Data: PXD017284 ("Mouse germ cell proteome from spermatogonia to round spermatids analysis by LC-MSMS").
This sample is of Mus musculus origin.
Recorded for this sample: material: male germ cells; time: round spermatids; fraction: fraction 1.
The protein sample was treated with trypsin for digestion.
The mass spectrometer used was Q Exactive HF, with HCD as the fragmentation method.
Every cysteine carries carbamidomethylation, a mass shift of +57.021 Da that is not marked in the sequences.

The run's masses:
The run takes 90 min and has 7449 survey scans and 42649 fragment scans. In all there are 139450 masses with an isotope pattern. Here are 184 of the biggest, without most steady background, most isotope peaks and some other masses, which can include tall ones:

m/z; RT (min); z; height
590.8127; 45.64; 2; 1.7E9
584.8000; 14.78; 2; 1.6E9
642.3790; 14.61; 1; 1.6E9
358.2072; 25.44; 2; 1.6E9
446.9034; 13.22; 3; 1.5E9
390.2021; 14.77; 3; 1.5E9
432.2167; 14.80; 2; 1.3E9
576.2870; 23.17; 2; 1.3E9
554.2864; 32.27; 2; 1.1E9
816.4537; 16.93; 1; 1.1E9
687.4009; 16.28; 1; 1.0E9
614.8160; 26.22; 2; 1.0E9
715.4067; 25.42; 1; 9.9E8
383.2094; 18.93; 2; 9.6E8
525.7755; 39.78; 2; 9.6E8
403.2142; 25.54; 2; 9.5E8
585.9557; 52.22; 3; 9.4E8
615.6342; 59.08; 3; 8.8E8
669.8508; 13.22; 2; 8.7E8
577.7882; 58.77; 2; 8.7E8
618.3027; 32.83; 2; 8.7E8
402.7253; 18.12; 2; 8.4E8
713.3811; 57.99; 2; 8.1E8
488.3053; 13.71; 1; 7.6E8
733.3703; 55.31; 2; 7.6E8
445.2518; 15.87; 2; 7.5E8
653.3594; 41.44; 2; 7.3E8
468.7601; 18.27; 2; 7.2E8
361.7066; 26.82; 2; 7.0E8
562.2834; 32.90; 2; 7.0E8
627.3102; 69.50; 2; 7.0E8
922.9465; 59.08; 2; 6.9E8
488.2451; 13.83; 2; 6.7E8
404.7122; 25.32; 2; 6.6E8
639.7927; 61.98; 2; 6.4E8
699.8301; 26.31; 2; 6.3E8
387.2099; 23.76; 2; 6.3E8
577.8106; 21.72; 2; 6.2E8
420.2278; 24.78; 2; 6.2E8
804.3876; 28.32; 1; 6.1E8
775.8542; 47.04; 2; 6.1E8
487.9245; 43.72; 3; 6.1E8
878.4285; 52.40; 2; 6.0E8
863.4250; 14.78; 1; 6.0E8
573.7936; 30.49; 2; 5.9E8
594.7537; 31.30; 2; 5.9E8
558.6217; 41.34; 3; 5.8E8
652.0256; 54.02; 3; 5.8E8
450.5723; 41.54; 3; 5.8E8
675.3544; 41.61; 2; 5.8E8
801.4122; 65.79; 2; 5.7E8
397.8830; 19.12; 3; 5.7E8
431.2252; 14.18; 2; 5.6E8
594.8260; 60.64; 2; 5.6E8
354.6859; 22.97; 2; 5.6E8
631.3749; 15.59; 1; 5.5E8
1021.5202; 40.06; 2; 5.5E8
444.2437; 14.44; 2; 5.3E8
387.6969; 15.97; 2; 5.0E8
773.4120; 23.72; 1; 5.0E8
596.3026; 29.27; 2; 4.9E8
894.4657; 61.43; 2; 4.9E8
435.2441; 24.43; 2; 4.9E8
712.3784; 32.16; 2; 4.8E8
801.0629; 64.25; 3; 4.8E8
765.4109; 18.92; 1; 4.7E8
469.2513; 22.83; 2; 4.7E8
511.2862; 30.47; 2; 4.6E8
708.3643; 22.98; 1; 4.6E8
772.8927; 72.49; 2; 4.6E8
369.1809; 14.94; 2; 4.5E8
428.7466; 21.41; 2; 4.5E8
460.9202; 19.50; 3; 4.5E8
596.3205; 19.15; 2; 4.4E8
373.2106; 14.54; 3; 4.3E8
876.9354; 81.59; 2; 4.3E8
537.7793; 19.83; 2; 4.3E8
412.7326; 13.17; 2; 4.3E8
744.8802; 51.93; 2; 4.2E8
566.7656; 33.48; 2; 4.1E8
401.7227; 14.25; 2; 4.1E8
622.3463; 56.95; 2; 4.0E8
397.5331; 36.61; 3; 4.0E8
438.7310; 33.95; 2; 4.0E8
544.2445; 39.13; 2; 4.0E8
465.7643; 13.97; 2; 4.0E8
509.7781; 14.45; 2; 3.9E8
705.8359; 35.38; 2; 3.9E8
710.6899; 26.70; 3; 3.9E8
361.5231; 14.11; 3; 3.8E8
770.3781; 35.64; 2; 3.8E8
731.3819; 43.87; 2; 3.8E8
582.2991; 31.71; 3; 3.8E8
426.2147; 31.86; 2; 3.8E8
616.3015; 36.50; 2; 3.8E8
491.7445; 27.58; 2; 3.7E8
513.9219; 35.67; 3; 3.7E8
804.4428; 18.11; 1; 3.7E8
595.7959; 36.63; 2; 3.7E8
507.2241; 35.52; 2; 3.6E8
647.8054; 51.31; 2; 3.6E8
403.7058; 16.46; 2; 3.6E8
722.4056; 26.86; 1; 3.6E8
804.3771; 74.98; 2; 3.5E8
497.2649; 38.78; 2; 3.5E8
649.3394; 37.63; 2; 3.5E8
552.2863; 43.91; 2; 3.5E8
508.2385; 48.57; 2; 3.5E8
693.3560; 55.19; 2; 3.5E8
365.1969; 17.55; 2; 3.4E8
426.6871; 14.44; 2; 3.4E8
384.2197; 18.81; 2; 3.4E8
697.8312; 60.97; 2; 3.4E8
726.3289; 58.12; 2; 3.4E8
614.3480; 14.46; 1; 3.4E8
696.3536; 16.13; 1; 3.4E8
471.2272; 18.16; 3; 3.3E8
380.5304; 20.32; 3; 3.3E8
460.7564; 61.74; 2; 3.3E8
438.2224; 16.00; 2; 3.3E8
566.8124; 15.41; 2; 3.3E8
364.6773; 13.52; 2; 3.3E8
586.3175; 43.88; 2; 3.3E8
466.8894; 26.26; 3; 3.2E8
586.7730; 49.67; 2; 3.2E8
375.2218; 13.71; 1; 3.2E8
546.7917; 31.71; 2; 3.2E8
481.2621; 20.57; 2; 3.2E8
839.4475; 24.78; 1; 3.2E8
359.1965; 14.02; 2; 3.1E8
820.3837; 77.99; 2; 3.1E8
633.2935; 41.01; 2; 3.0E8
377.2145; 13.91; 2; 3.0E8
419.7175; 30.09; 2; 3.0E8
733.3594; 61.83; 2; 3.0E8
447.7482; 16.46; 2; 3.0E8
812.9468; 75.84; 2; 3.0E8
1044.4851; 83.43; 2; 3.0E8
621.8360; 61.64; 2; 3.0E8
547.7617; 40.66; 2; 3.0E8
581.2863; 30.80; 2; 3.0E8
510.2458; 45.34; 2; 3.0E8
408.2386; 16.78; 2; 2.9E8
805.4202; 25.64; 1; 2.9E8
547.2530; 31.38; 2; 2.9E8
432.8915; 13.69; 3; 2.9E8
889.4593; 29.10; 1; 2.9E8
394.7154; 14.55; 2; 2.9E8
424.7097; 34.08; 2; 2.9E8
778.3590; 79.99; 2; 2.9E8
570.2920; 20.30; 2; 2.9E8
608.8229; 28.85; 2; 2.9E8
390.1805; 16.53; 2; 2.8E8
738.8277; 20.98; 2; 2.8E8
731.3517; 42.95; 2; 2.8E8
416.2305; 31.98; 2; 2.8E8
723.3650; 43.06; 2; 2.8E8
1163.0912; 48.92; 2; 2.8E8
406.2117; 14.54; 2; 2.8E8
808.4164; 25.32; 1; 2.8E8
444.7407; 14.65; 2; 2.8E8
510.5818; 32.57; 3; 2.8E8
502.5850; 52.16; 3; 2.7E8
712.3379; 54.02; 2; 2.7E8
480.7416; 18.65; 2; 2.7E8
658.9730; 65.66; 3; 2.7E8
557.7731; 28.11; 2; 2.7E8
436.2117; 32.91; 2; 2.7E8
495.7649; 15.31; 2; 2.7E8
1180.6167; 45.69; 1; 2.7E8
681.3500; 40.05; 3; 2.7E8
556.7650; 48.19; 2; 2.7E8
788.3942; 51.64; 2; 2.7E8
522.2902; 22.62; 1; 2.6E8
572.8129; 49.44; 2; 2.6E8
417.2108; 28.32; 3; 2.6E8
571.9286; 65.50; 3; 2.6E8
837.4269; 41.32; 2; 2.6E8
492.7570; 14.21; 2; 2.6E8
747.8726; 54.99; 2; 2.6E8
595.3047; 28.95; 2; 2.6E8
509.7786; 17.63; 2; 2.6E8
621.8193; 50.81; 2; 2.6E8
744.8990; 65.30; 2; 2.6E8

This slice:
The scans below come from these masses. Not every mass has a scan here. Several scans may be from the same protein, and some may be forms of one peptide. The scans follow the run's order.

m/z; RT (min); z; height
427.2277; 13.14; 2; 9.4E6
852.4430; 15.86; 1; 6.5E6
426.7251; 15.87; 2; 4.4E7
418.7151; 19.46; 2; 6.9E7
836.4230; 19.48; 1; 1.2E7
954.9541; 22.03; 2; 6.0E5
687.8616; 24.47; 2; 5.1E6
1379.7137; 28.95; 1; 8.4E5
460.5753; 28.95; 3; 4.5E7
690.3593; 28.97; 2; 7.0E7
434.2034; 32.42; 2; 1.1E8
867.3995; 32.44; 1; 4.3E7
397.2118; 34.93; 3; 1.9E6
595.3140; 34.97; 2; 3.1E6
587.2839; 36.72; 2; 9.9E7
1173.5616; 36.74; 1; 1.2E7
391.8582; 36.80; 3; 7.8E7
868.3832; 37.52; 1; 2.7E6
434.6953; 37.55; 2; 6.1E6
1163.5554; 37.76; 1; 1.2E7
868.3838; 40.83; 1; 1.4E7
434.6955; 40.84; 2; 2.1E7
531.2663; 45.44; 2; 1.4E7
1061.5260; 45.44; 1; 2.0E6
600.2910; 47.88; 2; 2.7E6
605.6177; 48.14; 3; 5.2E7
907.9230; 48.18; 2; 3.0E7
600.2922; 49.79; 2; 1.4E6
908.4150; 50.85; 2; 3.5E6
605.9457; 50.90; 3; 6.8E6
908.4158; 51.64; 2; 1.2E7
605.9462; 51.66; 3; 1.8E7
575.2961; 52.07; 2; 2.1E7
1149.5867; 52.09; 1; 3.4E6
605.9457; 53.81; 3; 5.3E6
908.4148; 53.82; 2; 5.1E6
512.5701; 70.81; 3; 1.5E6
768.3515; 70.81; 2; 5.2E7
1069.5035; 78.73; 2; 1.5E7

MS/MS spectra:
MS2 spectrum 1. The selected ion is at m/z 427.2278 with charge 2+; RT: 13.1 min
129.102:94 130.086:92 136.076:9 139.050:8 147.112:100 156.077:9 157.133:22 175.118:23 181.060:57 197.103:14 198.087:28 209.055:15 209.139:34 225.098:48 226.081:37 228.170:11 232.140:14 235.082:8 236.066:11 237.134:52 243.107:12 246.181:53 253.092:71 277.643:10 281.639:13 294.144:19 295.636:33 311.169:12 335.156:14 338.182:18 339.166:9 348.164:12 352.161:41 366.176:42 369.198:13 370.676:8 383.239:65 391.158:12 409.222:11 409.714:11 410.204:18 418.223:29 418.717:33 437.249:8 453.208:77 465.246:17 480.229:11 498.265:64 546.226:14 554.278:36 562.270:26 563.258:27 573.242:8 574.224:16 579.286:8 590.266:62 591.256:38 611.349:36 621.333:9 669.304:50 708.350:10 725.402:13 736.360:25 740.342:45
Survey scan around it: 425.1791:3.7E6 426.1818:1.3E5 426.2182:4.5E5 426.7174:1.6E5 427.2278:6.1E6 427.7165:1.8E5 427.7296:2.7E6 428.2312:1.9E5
Proposed sequence: QNLDHVK (confident, 99%)
Source protein: Piwi-like protein 1 (Piwil1, Q9JMB7)
Peaks accounted for: 147.112 (y1), 246.181 (y2), 383.239 (y3), 498.265 (y4), 611.349 (y5), 243.107 (b2), 129.102 (y1-18), 130.086 (y1-17), 228.170 (y2-18), 225.098 (b2-18), 226.081 (b2-17), 338.182 (b3-18), 339.166 (b3-17), 453.208 (b4-18), 590.266 (b5-18), 591.256 (b5-17), 295.636 (b5-18^2), 418.223 (p-18^2), 418.717 (p-17^2), 209.139 (internal HV-28), 237.134 (internal HV), 253.092 (internal DH), 352.161 (internal DHV), 366.176 (internal LDH), 465.246 (internal LDHV)

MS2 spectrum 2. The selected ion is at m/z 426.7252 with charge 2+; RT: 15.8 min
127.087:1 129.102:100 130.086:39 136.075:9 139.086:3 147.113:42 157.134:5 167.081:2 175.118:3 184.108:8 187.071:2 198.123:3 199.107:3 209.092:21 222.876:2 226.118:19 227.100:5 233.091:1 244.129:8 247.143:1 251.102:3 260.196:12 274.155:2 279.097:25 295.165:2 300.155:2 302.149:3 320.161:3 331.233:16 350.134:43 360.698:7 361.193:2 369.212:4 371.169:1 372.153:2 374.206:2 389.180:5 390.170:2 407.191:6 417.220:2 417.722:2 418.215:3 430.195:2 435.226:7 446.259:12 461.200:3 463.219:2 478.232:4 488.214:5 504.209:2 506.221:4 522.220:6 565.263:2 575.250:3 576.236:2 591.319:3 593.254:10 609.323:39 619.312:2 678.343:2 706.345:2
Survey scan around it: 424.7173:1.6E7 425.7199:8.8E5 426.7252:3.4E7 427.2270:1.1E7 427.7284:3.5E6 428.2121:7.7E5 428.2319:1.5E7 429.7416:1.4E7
Proposed sequence: DKYDAIK (confident, 99%)
Source protein: Piwi-like protein 1 (Piwil1, Q9JMB7)
Peaks accounted for: 147.113 (y1), 260.196 (y2), 331.233 (y3), 446.259 (y4), 609.323 (y5), 369.212 (y6^2), 244.129 (b2), 407.191 (b3), 522.220 (b4), 593.254 (b5), 706.345 (b6), 129.102 (y1-18), 130.086 (y1-17), 591.319 (y5-18), 360.698 (y6-17^2), 226.118 (b2-18), 227.100 (b2-17), 389.180 (b3-18), 390.170 (b3-17), 504.209 (b4-18), 575.250 (b5-18), 565.263 (a5), 678.343 (a6), 417.722 (p-18^2), 418.215 (p-17^2), 187.071 (internal DA), 251.102 (internal YD-28), 279.097 (internal YD), 300.155 (internal DAI), 350.134 (internal YDA), 463.219 (internal YDAI), 478.232 (internal KYDA), 136.075 (imm. Y)

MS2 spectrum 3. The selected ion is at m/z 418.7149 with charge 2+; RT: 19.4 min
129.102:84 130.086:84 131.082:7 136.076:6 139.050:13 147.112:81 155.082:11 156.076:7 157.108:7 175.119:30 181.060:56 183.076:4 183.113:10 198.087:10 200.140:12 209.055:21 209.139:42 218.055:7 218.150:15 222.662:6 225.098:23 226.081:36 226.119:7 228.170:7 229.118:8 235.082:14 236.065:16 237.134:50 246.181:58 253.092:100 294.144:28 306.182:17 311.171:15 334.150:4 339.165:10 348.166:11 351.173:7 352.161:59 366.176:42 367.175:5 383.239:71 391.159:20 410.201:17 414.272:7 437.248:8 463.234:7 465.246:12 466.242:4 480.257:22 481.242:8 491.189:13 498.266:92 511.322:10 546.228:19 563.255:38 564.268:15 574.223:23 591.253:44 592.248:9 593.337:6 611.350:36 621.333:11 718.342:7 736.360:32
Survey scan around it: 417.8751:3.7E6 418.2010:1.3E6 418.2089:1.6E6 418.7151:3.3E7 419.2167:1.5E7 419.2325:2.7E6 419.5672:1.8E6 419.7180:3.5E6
Relative to scan 1, this peptide measures about 17.03 Da lighter. Shared peaks include that scan's y1, y2, y3, y4 and y5. Shifted by that mass: scan 1's b2 to 226.081.
Proposed sequence: [Gln->pyro-Glu]-QNLDHVK (confident, 99%)
Source protein: Piwi-like protein 1 (Piwil1, Q9JMB7)
Peaks accounted for: 147.112 (y1), 246.181 (y2), 383.239 (y3), 498.266 (y4), 611.350 (y5), 306.182 (y5^2), 226.081 (b2), 339.165 (b3), 591.253 (b5), 129.102 (y1-18), 130.086 (y1-17), 228.170 (y2-18), 480.257 (y4-18), 481.242 (y4-17), 593.337 (y5-18), 209.055 (b2-17), 574.223 (b5-17), 198.087 (a2), 311.171 (a3), 563.255 (a5), 410.201 (p-17^2), 209.139 (internal HV-28), 225.098 (internal DH-28), 229.118 (internal LD), 237.134 (internal HV), 253.092 (internal DH), 352.161 (internal DHV), 366.176 (internal LDH), 465.246 (internal LDHV)

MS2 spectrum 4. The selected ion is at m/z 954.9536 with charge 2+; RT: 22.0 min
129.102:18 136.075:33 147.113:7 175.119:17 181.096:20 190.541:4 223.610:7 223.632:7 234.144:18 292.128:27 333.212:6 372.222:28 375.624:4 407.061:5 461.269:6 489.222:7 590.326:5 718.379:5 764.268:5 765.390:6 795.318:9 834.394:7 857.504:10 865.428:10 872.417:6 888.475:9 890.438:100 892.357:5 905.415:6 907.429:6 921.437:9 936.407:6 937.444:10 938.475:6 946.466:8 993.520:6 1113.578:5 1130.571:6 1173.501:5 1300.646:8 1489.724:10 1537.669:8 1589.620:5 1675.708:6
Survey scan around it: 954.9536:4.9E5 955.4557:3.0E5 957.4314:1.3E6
Proposed sequence: YQQTEEHKFQEQVSK (confident, 99%)
Source protein: Piwi-like protein 1 (Piwil1, Q9JMB7)
Peaks accounted for: 147.113 (y1), 234.144 (y2), 333.212 (y3), 461.269 (y4), 718.379 (y6), 865.428 (y7), 993.520 (y8), 1489.724 (y12), 292.128 (b2), 129.102 (y1-18), 1113.578 (y9-17), 136.075 (imm. Y)

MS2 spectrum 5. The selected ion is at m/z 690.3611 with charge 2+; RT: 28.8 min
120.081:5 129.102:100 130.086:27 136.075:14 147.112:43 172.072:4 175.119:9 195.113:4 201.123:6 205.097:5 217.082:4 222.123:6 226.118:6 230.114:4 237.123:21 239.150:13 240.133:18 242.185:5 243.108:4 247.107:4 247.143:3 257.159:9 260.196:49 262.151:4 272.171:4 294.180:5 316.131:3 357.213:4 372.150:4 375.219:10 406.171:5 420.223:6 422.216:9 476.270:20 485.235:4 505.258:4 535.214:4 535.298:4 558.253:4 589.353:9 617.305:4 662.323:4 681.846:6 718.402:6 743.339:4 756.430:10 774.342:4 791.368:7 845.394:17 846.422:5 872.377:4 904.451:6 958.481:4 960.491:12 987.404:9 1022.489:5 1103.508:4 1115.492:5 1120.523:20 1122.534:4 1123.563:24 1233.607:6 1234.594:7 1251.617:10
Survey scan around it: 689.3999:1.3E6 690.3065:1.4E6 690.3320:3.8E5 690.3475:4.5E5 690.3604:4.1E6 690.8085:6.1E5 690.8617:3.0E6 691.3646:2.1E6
Proposed sequence: KQYNQEITDLK (confident, 99%)
Source protein: Piwi-like protein 1 (Piwil1, Q9JMB7)
Peaks accounted for: 147.112 (y1), 260.196 (y2), 375.219 (y3), 476.270 (y4), 589.353 (y5), 718.402 (y6), 960.491 (y8), 1123.563 (y9), 1251.617 (y10), 257.159 (b2), 420.223 (b3), 662.323 (b5), 791.368 (b6), 904.451 (b7), 1120.523 (b9), 1233.607 (b10), 617.305 (b10^2), 129.102 (y1-18), 130.086 (y1-17), 242.185 (y2-18), 357.213 (y3-18), 1234.594 (y10-17), 239.150 (b2-18), 240.133 (b2-17), 774.342 (b6-17), 1103.508 (b9-17), 681.846 (p-17^2), 217.082 (internal TD), 243.108 (internal NQ), 372.150 (internal NQE), 406.171 (internal QYN), 485.235 (internal NQEI), 535.214 (internal YNQE), 136.075 (imm. Y)

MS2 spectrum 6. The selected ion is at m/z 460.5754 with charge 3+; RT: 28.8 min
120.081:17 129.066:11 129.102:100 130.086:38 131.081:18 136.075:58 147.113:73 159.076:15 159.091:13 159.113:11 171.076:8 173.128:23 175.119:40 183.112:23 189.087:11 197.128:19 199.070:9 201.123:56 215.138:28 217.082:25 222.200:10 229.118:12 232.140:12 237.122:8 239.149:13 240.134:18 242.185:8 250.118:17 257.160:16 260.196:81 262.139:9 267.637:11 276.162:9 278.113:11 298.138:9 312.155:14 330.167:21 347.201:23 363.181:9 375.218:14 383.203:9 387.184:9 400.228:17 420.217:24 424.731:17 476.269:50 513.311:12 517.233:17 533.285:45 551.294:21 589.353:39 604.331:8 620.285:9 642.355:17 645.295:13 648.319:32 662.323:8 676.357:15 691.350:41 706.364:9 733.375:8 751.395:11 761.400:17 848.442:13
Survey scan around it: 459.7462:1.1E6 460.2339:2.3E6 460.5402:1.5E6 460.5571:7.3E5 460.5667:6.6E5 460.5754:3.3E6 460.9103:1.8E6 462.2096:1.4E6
The same neutral mass as scan 5, in a different charge state and at about the same time. The peaks in common include that scan's b2, b3, b5, y1, y2, y3, y4 and y5.
Proposed sequence: KQYNQEITDLK (confident, 99%)
Source protein: Piwi-like protein 1 (Piwil1, Q9JMB7)
Peaks accounted for: 147.113 (y1), 260.196 (y2), 375.218 (y3), 476.269 (y4), 589.353 (y5), 257.160 (b2), 420.217 (b3), 267.637 (b4^2), 662.323 (b5), 129.102 (y1-18), 130.086 (y1-17), 242.185 (y2-18), 239.149 (b2-18), 240.134 (b2-17), 120.081 (b2-18^2), 517.233 (b4-17), 645.295 (b5-17), 387.184 (b6-18^2), 312.155 (internal ITD-18), 330.167 (internal ITD), 136.075 (imm. Y)

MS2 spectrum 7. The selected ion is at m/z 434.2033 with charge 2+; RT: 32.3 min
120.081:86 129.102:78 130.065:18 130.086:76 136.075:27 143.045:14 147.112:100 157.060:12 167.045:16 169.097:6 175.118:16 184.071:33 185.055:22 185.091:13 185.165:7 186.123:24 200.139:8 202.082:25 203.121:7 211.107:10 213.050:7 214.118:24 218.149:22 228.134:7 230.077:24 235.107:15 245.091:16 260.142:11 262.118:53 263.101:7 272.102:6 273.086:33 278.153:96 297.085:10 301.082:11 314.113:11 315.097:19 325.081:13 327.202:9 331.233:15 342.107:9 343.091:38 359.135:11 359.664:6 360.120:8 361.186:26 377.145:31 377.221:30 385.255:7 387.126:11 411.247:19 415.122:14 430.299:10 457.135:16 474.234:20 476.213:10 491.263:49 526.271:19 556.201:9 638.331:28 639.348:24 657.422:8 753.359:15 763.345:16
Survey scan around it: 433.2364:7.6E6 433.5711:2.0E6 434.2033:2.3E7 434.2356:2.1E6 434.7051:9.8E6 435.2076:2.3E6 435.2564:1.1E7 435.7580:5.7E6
Proposed sequence: NDFNVMK (confident, 99%)
Source protein: Piwi-like protein 1 (Piwil1, Q9JMB7)
Peaks accounted for: 147.112 (y1), 278.153 (y2), 377.221 (y3), 491.263 (y4), 638.331 (y5), 753.359 (y6), 230.077 (b2), 377.145 (b3), 129.102 (y1-18), 130.086 (y1-17), 260.142 (y2-18), 474.234 (y4-17), 213.050 (b2-17), 359.135 (b3-18), 360.120 (b3-17), 202.082 (a2), 186.123 (internal NV-28), 214.118 (internal NV), 235.107 (internal DF-28), 262.118 (internal FN), 263.101 (internal DF), 361.186 (internal FNV), 476.213 (internal DFNV), 120.081 (imm. F)

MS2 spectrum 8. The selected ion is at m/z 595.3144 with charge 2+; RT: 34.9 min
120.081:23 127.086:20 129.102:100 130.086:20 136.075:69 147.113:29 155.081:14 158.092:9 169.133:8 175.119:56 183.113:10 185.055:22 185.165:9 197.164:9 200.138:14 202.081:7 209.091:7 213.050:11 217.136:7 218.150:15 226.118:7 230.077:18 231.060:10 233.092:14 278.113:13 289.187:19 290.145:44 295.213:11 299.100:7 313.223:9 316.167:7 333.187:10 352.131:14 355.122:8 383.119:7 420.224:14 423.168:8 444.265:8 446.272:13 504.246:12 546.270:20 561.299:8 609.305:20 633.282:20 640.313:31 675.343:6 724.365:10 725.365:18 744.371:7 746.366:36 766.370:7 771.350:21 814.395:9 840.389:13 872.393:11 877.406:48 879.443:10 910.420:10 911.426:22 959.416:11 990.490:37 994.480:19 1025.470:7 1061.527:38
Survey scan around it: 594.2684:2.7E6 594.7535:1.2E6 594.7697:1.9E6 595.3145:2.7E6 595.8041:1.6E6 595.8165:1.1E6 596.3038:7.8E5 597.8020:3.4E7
Proposed sequence: KAIMIEVDDR (confident, 99%)
Source protein: Piwi-like protein 1 (Piwil1, Q9JMB7)
Peaks accounted for: 175.119 (y1), 290.145 (y2), 633.282 (y5), 746.366 (y6), 877.406 (y7), 990.490 (y8), 1061.527 (y9), 200.138 (b2), 313.223 (b3), 444.265 (b4), 158.092 (y1-17), 183.113 (b2-17), 295.213 (b3-18), 316.167 (internal AIM)
Probably mixed in: YNADYDLSAR, 2+, precursor 594.27. Ions: 278.113 (b2), 333.187 (y3), 446.272 (y4), 561.299 (y5), 724.365 (y6), 910.420 (y8)

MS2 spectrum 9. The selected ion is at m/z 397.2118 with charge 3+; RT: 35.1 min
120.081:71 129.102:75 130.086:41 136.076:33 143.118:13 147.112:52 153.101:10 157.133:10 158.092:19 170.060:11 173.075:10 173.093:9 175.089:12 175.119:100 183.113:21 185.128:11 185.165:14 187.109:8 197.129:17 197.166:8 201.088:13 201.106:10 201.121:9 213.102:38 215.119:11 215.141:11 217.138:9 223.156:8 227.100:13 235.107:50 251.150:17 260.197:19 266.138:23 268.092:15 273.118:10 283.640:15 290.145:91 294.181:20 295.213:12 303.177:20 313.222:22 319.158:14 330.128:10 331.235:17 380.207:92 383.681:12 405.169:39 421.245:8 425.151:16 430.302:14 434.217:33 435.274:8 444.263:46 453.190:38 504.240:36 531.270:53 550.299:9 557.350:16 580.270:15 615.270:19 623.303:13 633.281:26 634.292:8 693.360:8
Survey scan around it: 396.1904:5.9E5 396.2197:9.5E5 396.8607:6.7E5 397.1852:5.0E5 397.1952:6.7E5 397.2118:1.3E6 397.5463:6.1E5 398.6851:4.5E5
Same neutral mass as scan 8, at another charge and at about the same time. The peaks in common include that scan's b3, b4, y1, y2 and y5.
Proposed sequence: KAIMIEVDDR (confident, 99%)
Source protein: Piwi-like protein 1 (Piwil1, Q9JMB7)
Peaks accounted for: 175.119 (y1), 290.145 (y2), 405.169 (y3), 504.240 (y4), 633.281 (y5), 531.270 (y9^2), 313.222 (b3), 444.263 (b4), 557.350 (b5), 158.092 (y1-17), 273.118 (y2-17), 615.270 (y5-18), 183.113 (b2-17), 295.213 (b3-18), 330.128 (internal VDD)

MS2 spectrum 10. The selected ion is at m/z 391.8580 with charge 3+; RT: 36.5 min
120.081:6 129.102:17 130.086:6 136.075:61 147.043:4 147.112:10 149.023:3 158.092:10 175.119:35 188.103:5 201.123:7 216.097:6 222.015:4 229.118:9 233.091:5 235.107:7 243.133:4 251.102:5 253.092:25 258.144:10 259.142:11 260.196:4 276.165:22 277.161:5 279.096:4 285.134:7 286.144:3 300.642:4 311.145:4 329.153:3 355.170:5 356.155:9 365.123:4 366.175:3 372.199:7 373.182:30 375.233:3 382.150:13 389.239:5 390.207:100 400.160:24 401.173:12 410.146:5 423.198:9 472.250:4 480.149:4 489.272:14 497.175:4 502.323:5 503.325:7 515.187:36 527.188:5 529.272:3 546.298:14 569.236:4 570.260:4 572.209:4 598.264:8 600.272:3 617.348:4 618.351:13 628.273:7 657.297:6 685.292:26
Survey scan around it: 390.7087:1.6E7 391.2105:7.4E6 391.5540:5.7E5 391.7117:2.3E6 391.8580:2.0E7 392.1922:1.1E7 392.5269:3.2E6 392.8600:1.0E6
Proposed sequence: DFHDLGVNTR (confident, 99%)
Source protein: Piwi-like protein 1 (Piwil1, Q9JMB7)
Peaks accounted for: 175.119 (y1), 276.165 (y2), 390.207 (y3), 489.272 (y4), 546.298 (y5), 400.160 (b3), 515.187 (b4), 628.273 (b5), 685.292 (b6), 158.092 (y1-17), 259.142 (y2-17), 372.199 (y3-18), 373.182 (y3-17), 472.250 (y4-17), 529.272 (y5-17), 382.150 (b3-18), 497.175 (b4-18), 235.107 (a2), 600.272 (a5), 657.297 (a6), 188.103 (internal NT-28), 201.123 (internal DL-28), 216.097 (internal NT), 229.118 (internal DL), 253.092 (internal HD), 285.134 (internal FH), 366.175 (internal HDL), 423.198 (internal HDLG), 120.081 (imm. F)

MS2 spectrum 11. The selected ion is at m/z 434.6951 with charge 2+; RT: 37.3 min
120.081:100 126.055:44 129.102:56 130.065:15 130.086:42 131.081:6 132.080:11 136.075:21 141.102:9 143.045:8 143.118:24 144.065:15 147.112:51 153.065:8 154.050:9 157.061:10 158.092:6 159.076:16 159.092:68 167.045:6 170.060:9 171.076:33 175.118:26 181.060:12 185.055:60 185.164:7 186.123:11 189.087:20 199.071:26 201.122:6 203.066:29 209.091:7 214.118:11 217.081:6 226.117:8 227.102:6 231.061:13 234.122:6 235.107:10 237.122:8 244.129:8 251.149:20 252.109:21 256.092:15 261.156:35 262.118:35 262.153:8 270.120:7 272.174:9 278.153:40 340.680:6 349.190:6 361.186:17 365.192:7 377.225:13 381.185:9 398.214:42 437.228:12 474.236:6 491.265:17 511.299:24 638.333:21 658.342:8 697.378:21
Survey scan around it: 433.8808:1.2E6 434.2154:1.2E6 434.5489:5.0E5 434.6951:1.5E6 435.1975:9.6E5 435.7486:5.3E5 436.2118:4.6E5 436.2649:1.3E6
Relative to scan 7, this peptide measures about 0.98 Da heavier. Recurring here: that scan's y1, y2, y3, y4 and y5. Shifted by that mass: that scan's b2 to 231.061.
Proposed sequence: N[Deamidated]DFNVMK (confident, 98%)
Source protein: Piwi-like protein 1 (Piwil1, Q9JMB7)
Peaks accounted for: 147.112 (y1), 278.153 (y2), 377.225 (y3), 491.265 (y4), 638.333 (y5), 231.061 (b2), 129.102 (y1-18), 130.086 (y1-17), 474.236 (y4-17), 203.066 (a2), 361.186 (internal FNV), 120.081 (imm. F)

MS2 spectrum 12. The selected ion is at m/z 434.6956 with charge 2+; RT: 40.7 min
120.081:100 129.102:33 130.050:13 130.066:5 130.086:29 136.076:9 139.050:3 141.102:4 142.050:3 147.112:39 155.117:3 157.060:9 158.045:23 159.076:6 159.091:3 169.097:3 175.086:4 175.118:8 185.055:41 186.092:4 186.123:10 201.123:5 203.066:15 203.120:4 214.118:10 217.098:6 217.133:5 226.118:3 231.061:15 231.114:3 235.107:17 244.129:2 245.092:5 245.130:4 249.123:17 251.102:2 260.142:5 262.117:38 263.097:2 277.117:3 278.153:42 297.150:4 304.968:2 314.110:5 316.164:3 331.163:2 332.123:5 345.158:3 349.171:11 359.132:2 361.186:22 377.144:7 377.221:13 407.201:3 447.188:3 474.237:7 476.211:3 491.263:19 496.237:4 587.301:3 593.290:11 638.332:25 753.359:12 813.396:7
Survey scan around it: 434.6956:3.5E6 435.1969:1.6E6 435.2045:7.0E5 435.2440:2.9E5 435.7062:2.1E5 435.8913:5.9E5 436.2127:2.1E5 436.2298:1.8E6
Same precursor as scan 11, but 3 min later. Recurring here: scan 11's b2, y1, y2, y3, y4 and y5.
Proposed sequence: N[Deamidated]DFNVMK (confident, 99%)
Source protein: Piwi-like protein 1 (Piwil1, Q9JMB7)
Peaks accounted for: 147.112 (y1), 278.153 (y2), 377.221 (y3), 491.263 (y4), 638.332 (y5), 753.359 (y6), 231.061 (b2), 129.102 (y1-18), 130.086 (y1-17), 260.142 (y2-18), 474.237 (y4-17), 203.066 (a2), 186.123 (internal NV-28), 203.120 (internal VM-28), 214.118 (internal NV), 231.114 (internal VM), 262.117 (internal FN), 345.158 (internal NVM), 361.186 (internal FNV), 377.144 (internal DFN), 476.211 (internal DFNV), 120.081 (imm. F)

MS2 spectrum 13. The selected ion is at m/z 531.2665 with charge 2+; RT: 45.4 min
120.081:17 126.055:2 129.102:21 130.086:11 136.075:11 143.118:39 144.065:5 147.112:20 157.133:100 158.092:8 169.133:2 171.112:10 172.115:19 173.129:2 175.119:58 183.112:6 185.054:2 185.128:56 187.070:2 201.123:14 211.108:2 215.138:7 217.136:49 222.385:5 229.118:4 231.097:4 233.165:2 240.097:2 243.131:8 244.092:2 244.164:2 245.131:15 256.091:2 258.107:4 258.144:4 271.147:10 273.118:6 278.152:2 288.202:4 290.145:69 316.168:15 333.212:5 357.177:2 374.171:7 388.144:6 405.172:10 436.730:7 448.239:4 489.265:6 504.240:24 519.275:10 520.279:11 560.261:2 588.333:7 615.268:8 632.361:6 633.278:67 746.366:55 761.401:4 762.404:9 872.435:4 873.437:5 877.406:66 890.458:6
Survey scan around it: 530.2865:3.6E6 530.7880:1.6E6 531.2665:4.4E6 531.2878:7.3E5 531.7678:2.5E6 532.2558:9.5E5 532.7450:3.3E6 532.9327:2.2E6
Against scan 9, this peptide measures about 128.10 Da lighter. Shared peaks include scan 9's y1, y2, y3, y4 and y5. Shifted by that mass: that scan's b3 to 185.128 (b2 here), b4 to 316.168 (b3 here).
Proposed sequence: AIMIEVDDR (confident, 99%)
Source protein: Piwi-like protein 1 (Piwil1, Q9JMB7)
Peaks accounted for: 175.119 (y1), 290.145 (y2), 405.172 (y3), 504.240 (y4), 633.278 (y5), 746.366 (y6), 877.406 (y7), 185.128 (b2), 316.168 (b3), 158.092 (y1-17), 273.118 (y2-17), 388.144 (y3-17), 615.268 (y5-18), 157.133 (a2), 201.123 (internal EV-28), 211.108 (internal EV-18), 215.138 (internal IE-28), 217.136 (internal IM-28), 229.118 (internal EV), 243.131 (internal IE), 245.131 (internal IM), 374.171 (internal MIE)

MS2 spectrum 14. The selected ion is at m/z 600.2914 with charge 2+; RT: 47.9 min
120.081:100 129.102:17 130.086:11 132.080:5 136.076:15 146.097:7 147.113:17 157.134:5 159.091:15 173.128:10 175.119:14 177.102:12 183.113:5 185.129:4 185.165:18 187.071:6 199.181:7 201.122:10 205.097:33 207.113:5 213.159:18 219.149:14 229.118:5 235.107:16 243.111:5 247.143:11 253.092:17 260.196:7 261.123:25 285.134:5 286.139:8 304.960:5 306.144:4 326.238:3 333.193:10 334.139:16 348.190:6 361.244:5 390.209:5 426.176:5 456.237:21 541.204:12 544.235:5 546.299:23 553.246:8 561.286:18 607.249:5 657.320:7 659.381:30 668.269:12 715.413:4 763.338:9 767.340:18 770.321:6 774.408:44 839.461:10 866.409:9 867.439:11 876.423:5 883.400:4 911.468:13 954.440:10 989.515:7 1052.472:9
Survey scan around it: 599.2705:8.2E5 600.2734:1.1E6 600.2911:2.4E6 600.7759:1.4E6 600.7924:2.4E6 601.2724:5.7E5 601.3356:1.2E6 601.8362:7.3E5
Relative to scan 10, the neutral mass is about 26.02 Da heavier. Shared peaks include scan 10's y1, y3 and y5. Moved by the same mass: that scan's b3 to 426.176, b4 to 541.204.
Proposed sequence: [Delta:H(2)C(2)]-DFHDLGVNTR (fairly confident, 85%)
Source protein: Piwi-like protein 1 (Piwil1, Q9JMB7)
Peaks accounted for: 175.119 (y1), 390.209 (y3), 546.299 (y5), 659.381 (y6), 774.408 (y7), 911.468 (y8), 456.237 (y8^2), 426.176 (b3), 541.204 (b4), 261.123 (a2), 286.139 (internal DLG), 120.081 (imm. F)

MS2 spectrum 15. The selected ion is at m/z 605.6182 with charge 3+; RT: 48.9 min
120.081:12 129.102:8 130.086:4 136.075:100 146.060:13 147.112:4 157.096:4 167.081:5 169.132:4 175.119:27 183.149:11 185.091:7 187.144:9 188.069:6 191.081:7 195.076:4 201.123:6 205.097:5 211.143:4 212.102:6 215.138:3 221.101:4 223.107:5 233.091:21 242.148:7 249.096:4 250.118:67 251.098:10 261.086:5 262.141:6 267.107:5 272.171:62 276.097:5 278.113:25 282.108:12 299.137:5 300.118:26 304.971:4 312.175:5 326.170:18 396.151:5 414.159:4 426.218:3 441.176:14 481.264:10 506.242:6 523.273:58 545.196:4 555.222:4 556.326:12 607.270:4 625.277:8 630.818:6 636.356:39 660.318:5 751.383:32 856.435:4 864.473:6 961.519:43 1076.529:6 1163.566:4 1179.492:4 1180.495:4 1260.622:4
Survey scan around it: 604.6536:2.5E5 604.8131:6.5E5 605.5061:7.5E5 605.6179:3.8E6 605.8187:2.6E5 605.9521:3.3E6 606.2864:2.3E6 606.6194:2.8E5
Proposed sequence: NYYNPSDPIDIPNHR (confident, 99%)
Source protein: Piwi-like protein 1 (Piwil1, Q9JMB7)
Peaks accounted for: 175.119 (y1), 312.175 (y2), 426.218 (y3), 523.273 (y4), 262.141 (y4^2), 636.356 (y5), 751.383 (y6), 864.473 (y7), 961.519 (y8), 481.264 (y8^2), 1163.566 (y10), 1260.622 (y11), 630.818 (y11^2), 278.113 (b2), 441.176 (b3), 555.222 (b4), 1179.492 (b10), 205.097 (y3-17^2), 506.242 (y4-17), 261.086 (b2-17), 250.118 (a2), 157.096 (internal PS-28), 167.081 (internal PS-18), 183.149 (internal PI-28), 185.091 (internal PS), 211.143 (internal PI), 212.102 (internal NP), 282.108 (internal PSD-18), 299.137 (internal NPS), 300.118 (internal PSD), 326.170 (internal DPI), 414.159 (internal NPSD), 625.277 (internal PSDPID), 136.075 (imm. Y), 1180.495 (b10 isotope)

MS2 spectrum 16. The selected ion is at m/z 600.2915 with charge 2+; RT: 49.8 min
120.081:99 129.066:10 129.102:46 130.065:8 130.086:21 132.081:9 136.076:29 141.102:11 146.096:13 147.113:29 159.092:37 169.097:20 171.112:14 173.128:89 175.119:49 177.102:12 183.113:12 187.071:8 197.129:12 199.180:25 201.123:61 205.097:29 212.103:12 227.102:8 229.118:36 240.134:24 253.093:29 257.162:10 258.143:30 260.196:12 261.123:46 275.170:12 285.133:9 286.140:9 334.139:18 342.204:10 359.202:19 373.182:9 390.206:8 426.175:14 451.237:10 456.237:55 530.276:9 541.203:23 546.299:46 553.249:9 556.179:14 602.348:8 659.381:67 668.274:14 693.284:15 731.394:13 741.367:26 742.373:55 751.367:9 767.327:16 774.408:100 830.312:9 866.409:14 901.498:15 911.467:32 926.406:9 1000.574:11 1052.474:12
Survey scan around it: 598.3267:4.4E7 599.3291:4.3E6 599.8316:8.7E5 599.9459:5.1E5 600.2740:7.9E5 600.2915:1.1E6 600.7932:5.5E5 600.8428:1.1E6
The same precursor as scan 14, but 2 min later. Recurring here: that scan's b4, y1, y3, y5, y6, y7, y8 and y8^2.
Proposed sequence: [Delta:H(2)C(2)]-DFHDLGVNTR (fairly confident, 85%)
Source protein: Piwi-like protein 1 (Piwil1, Q9JMB7)
Peaks accounted for: 175.119 (y1), 390.206 (y3), 546.299 (y5), 659.381 (y6), 774.408 (y7), 911.467 (y8), 456.237 (y8^2), 426.175 (b3), 541.203 (b4), 373.182 (y3-17), 261.123 (a2), 286.140 (internal DLG), 120.081 (imm. F)

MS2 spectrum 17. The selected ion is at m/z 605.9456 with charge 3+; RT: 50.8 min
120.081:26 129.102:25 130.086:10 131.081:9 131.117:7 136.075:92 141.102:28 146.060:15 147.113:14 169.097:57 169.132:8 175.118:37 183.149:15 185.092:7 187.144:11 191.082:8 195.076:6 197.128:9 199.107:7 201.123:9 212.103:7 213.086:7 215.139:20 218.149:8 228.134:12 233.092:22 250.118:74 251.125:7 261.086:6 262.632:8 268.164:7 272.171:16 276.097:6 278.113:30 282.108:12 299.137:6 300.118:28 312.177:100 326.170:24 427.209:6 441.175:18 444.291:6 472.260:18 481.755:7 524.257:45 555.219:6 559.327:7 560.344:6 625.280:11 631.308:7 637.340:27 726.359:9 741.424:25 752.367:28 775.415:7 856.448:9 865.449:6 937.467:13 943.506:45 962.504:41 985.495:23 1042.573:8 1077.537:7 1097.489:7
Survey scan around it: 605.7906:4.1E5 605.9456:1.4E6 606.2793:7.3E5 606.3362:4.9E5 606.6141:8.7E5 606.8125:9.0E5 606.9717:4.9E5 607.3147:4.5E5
Against scan 15, this peptide measures about 0.98 Da heavier. The peaks in common include scan 15's b2, b3, b4, y1 and y2. Shifted by that mass, divided by the ion's charge: scan 15's y3 to 427.209, y4 to 524.257, y4^2 to 262.632, y5 to 637.340, y6 to 752.367.
Proposed sequence: NYYNPSDPIDIPN[Deamidated]HR (confident, 99%)
Source protein: Piwi-like protein 1 (Piwil1, Q9JMB7)
Peaks accounted for: 175.118 (y1), 312.177 (y2), 427.209 (y3), 524.257 (y4), 262.632 (y4^2), 637.340 (y5), 752.367 (y6), 865.449 (y7), 962.504 (y8), 481.755 (y8^2), 1077.537 (y9), 631.308 (y11^2), 278.113 (b2), 441.175 (b3), 555.219 (b4), 261.086 (b2-17), 250.118 (a2), 185.092 (internal PS), 212.103 (internal NP), 213.086 (internal DP), 282.108 (internal PSD-18), 300.118 (internal PSD), 326.170 (internal DPI), 625.280 (internal PSDPID), 136.075 (imm. Y)

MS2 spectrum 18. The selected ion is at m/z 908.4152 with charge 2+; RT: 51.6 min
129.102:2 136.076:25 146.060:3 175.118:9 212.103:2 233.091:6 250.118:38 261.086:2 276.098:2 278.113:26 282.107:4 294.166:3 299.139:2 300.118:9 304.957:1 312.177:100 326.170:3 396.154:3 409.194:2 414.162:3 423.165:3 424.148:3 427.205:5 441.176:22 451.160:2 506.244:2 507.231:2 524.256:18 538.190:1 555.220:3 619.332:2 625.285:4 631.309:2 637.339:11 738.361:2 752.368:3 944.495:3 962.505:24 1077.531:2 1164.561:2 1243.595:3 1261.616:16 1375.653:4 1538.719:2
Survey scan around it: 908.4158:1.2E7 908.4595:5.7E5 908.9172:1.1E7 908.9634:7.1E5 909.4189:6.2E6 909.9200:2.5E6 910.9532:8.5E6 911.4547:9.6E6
The same neutral mass as scan 17, in a different charge state. Recurring here: scan 17's y2, y3, y4, y5, y6, y8, y9 and y11^2.
Proposed sequence: NYYNPSDPIDIPN[Deamidated]HR (confident, 99%)
Source protein: Piwi-like protein 1 (Piwil1, Q9JMB7)
Peaks accounted for: 175.118 (y1), 312.177 (y2), 427.205 (y3), 524.256 (y4), 637.339 (y5), 752.368 (y6), 962.505 (y8), 1077.531 (y9), 1164.561 (y10), 1261.616 (y11), 631.309 (y11^2), 1375.653 (y12), 1538.719 (y13), 278.113 (b2), 441.176 (b3), 555.220 (b4), 294.166 (y2-18), 409.194 (y3-18), 506.244 (y4-18), 507.231 (y4-17), 944.495 (y8-18), 1243.595 (y11-18), 261.086 (b2-17), 423.165 (b3-18), 424.148 (b3-17), 538.190 (b4-17), 250.118 (a2), 212.103 (internal NP), 282.107 (internal PSD-18), 300.118 (internal PSD), 326.170 (internal DPI), 414.162 (internal NPSD), 625.285 (internal PSDPID), 136.076 (imm. Y)

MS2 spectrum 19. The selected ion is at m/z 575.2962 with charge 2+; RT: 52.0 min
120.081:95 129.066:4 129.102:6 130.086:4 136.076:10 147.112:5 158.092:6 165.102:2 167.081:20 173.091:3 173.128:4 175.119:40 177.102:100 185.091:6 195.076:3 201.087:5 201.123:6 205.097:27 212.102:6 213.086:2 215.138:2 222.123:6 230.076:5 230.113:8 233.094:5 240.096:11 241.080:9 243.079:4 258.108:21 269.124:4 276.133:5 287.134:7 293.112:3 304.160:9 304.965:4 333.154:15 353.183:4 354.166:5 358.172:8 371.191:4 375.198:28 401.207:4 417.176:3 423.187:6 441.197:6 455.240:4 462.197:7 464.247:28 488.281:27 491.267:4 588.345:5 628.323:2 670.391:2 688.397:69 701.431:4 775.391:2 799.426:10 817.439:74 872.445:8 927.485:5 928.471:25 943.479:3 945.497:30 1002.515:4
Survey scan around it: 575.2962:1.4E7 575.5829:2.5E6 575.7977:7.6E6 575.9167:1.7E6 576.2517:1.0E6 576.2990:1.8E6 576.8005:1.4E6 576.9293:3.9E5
Proposed sequence: GFQELSLAER (confident, 99%)
Source protein: Piwi-like protein 1 (Piwil1, Q9JMB7)
Peaks accounted for: 175.119 (y1), 304.160 (y2), 375.198 (y3), 488.281 (y4), 688.397 (y6), 817.439 (y7), 945.497 (y8), 205.097 (b2), 333.154 (b3), 462.197 (b4), 775.391 (b7), 158.092 (y1-17), 287.134 (y2-17), 358.172 (y3-17), 670.391 (y6-18), 799.426 (y7-18), 927.485 (y8-18), 928.471 (y8-17), 464.247 (y8-18^2), 177.102 (a2), 173.091 (internal AE-28), 173.128 (internal LS-28), 201.087 (internal AE), 201.123 (internal LS), 230.113 (internal QE-28), 240.096 (internal QE-18), 258.108 (internal QE), 276.133 (internal FQ), 353.183 (internal QEL-18), 371.191 (internal QEL), 120.081 (imm. F)

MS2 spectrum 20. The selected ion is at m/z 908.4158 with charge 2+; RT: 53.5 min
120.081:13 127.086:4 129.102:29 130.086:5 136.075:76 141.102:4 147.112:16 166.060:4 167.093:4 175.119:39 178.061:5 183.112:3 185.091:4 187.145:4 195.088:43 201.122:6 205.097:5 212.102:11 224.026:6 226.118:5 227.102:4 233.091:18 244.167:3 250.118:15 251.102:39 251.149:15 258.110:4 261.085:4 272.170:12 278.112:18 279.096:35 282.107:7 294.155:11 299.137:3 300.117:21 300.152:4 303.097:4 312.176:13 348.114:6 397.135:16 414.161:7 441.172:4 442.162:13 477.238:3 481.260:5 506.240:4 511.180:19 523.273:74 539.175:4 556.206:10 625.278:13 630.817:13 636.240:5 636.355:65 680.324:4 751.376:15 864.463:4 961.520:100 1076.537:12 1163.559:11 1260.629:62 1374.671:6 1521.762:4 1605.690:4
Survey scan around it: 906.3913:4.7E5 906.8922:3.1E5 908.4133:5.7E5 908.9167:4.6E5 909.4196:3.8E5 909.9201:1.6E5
Compared with scan 15, this peptide measures about 0.98 Da heavier. Recurring here: scan 15's y5, y6, y7, y8, y8^2, y10, y11 and y11^2. Moved by the same mass: scan 15's b2 to 279.096, b3 to 442.162, b4 to 556.206.
Proposed sequence: N[Deamidated]YYNPSDPIDIPNHR (fairly confident, 95%)
Source protein: Piwi-like protein 1 (Piwil1, Q9JMB7)
Peaks accounted for: 175.119 (y1), 312.176 (y2), 523.273 (y4), 636.355 (y5), 751.376 (y6), 864.463 (y7), 961.520 (y8), 481.260 (y8^2), 1076.537 (y9), 1163.559 (y10), 1260.629 (y11), 630.817 (y11^2), 1374.671 (y12), 279.096 (b2), 442.162 (b3), 556.206 (b4), 506.240 (y4-17), 261.085 (b2-18), 539.175 (b4-17), 251.102 (a2), 414.161 (a3), 185.091 (internal PS), 212.102 (internal NP), 250.118 (internal YN-28), 278.112 (internal YN), 282.107 (internal PSD-18), 300.117 (internal PSD), 441.172 (internal YYN), 625.278 (internal PSDPID), 136.075 (imm. Y)

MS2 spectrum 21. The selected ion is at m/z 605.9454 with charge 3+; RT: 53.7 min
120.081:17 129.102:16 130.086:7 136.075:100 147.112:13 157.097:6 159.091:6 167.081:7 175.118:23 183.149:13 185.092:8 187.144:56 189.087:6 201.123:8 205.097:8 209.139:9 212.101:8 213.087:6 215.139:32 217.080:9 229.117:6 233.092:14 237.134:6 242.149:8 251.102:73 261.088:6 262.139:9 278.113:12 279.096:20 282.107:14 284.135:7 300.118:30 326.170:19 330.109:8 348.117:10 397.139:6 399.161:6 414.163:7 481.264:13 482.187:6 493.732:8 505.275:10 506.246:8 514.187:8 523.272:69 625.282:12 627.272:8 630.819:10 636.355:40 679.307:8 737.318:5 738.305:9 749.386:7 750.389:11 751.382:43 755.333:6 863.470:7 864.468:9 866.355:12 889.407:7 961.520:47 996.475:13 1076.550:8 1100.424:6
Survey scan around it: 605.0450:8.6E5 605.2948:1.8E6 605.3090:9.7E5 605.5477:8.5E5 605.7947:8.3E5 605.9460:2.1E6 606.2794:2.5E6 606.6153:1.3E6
Same neutral mass as scan 20, at another charge and at about the same time. A modification may sit on another residue here, which would move the fragments between the two sites. Shared peaks include that scan's y4, y5, y6, y7, y8, y8^2, y9 and y11^2.
Proposed sequence: NYYN[Deamidated]PSDPIDIPNHR (leaning, 75%); else N[Deamidated]YYNPSDPIDIPNHR (doubtful, 20%)
The fragments leave the site open.
Source protein: Piwi-like protein 1 (Piwil1, Q9JMB7)
Peaks accounted for under the best match: 175.118 (y1), 523.272 (y4), 262.139 (y4^2), 636.355 (y5), 751.382 (y6), 864.468 (y7), 961.520 (y8), 481.264 (y8^2), 1076.550 (y9), 630.819 (y11^2), 278.113 (b2), 205.097 (y3-17^2), 506.246 (y4-17), 261.088 (b2-17), 157.097 (internal PS-28), 167.081 (internal PS-18), 185.092 (internal PS), 201.123 (internal ID-28), 212.101 (internal PN), 213.087 (internal N[Deamidated]P), 229.117 (internal ID), 251.102 (internal YN[Deamidated]-28), 279.096 (internal YN[Deamidated]), 282.107 (internal N[Deamidated]PS-18), 300.118 (internal N[Deamidated]PS), 326.170 (internal DPI), 625.282 (internal PSDPID), 136.075 (imm. Y)

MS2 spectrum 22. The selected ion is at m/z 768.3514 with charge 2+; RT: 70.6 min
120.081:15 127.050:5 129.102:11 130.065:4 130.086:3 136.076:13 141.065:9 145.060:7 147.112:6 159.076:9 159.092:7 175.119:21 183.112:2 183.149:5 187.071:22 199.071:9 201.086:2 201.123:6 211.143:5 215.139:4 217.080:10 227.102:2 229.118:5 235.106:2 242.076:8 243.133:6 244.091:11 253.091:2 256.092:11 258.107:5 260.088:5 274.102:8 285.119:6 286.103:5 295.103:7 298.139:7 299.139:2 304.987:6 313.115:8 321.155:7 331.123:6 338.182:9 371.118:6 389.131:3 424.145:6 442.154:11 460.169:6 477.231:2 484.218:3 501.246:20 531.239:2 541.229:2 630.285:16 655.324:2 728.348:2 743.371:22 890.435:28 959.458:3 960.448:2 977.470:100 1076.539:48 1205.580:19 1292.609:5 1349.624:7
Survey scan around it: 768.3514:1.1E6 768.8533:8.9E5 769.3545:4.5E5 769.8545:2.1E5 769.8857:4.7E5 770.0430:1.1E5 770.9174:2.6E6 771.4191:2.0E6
Proposed sequence: ADGSEVSFLEYYR (confident, 99%)
Source protein: Piwi-like protein 1 (Piwil1, Q9JMB7)
Peaks accounted for: 175.119 (y1), 338.182 (y2), 501.246 (y3), 630.285 (y4), 743.371 (y5), 890.435 (y6), 977.470 (y7), 1076.539 (y8), 1205.580 (y9), 1292.609 (y10), 1349.624 (y11), 187.071 (b2), 244.091 (b3), 331.123 (b4), 460.169 (b5), 321.155 (y2-17), 484.218 (y3-17), 959.458 (y7-18), 960.448 (y7-17), 313.115 (b4-18), 442.154 (b5-18), 541.229 (b6-18), 159.076 (a2), 127.050 (internal GS-18), 145.060 (internal GS), 199.071 (internal SE-18), 201.123 (internal EV-28), 215.139 (internal LE-28), 217.080 (internal SE), 229.118 (internal EV), 235.106 (internal SF), 242.076 (internal DGS-18), 243.133 (internal LE), 256.092 (internal GSE-18), 260.088 (internal DGS), 274.102 (internal GSE), 389.131 (internal DGSE), 477.231 (internal SFLE), 120.081 (imm. F), 136.076 (imm. Y)

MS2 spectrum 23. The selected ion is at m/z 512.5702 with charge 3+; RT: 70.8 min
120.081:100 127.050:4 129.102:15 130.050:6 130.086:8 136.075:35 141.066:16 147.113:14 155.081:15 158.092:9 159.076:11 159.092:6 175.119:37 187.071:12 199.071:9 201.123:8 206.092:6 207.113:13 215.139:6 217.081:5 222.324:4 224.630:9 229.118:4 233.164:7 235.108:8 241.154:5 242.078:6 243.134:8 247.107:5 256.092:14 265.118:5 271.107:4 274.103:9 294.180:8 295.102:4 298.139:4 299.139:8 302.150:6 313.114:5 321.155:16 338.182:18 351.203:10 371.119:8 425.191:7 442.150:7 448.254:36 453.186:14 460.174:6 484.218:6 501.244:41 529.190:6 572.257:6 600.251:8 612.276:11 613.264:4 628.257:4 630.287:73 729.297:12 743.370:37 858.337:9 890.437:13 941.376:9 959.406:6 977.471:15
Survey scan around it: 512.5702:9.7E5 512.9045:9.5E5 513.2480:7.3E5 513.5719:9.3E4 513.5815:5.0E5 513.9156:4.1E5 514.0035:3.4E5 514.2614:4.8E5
The same neutral mass as scan 22, at another charge and at about the same time. Recurring here: that scan's b2, y1, y2, y3, y4, y5, y6 and y7.
Proposed sequence: ADGSEVSFLEYYR (confident, 98%)
Source protein: Piwi-like protein 1 (Piwil1, Q9JMB7)
Peaks accounted for: 175.119 (y1), 338.182 (y2), 501.244 (y3), 630.287 (y4), 743.370 (y5), 890.437 (y6), 977.471 (y7), 187.071 (b2), 158.092 (y1-17), 321.155 (y2-17), 484.218 (y3-17), 612.276 (y4-18), 613.264 (y4-17), 313.114 (b4-18), 628.257 (b7-18), 159.076 (a2), 199.071 (internal SE-18), 201.123 (internal EV-28), 207.113 (internal SF-28), 215.139 (internal LE-28), 217.081 (internal SE), 229.118 (internal EV), 235.108 (internal SF), 243.134 (internal LE), 256.092 (internal GSE-18), 274.103 (internal GSE), 120.081 (imm. F), 136.075 (imm. Y)

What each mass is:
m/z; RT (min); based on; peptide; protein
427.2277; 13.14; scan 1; QNLDHVK; Piwil1
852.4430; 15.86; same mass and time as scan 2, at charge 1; DKYDAIK; Piwil1
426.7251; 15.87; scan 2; DKYDAIK; Piwil1
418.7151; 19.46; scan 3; [Gln->pyro-Glu]-QNLDHVK; Piwil1
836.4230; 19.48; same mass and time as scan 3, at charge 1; [Gln->pyro-Glu]-QNLDHVK; Piwil1
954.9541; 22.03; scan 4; YQQTEEHKFQEQVSK; Piwil1
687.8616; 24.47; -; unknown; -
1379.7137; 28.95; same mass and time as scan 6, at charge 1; KQYNQEITDLK; Piwil1
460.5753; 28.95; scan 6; KQYNQEITDLK; Piwil1
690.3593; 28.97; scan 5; KQYNQEITDLK; Piwil1
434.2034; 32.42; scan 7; NDFNVMK; Piwil1
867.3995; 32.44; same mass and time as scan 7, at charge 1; NDFNVMK; Piwil1
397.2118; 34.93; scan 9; KAIMIEVDDR; Piwil1
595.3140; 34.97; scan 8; KAIMIEVDDR; Piwil1
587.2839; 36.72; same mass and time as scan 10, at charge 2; DFHDLGVNTR; Piwil1
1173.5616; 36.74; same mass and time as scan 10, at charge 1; DFHDLGVNTR; Piwil1
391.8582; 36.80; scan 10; DFHDLGVNTR; Piwil1
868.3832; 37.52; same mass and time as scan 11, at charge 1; N[Deamidated]DFNVMK; Piwil1
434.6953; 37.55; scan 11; N[Deamidated]DFNVMK; Piwil1
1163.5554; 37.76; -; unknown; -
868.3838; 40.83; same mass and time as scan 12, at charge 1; N[Deamidated]DFNVMK; Piwil1
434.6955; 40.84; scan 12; N[Deamidated]DFNVMK; Piwil1
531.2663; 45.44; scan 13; AIMIEVDDR; Piwil1
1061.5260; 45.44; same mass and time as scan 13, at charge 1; AIMIEVDDR; Piwil1
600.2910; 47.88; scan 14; [Delta:H(2)C(2)]-DFHDLGVNTR; Piwil1
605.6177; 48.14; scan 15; NYYNPSDPIDIPNHR; Piwil1
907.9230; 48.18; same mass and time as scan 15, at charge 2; NYYNPSDPIDIPNHR; Piwil1
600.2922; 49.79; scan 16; [Delta:H(2)C(2)]-DFHDLGVNTR; Piwil1
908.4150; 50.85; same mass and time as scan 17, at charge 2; NYYNPSDPIDIPN[Deamidated]HR; Piwil1
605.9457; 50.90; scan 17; NYYNPSDPIDIPN[Deamidated]HR; Piwil1
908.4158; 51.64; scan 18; NYYNPSDPIDIPN[Deamidated]HR; Piwil1
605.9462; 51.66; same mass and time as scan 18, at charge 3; NYYNPSDPIDIPN[Deamidated]HR; Piwil1
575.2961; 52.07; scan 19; GFQELSLAER; Piwil1
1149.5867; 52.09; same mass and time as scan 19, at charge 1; GFQELSLAER; Piwil1
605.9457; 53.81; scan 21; NYYN[Deamidated]PSDPIDIPNHR (site uncertain); Piwil1
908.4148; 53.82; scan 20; N[Deamidated]YYNPSDPIDIPNHR; Piwil1
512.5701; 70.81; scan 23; ADGSEVSFLEYYR; Piwil1
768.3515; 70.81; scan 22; ADGSEVSFLEYYR; Piwil1
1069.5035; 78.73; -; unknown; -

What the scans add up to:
- Scans 1, 2, 3, 4, 5, 6, 7, 8, 9, 10, 11, 12, 13, 14, 15, 16, 17, 18, 19, 20, 21, 22 and 23: 11 peptides of Piwi-like protein 1 (Piwil1, Q9JMB7). These scans cover residues 71-80, 86-102, 232-246, 288-302, 336-359, 399-405, 529-538 and 567-573 of its 862 residues.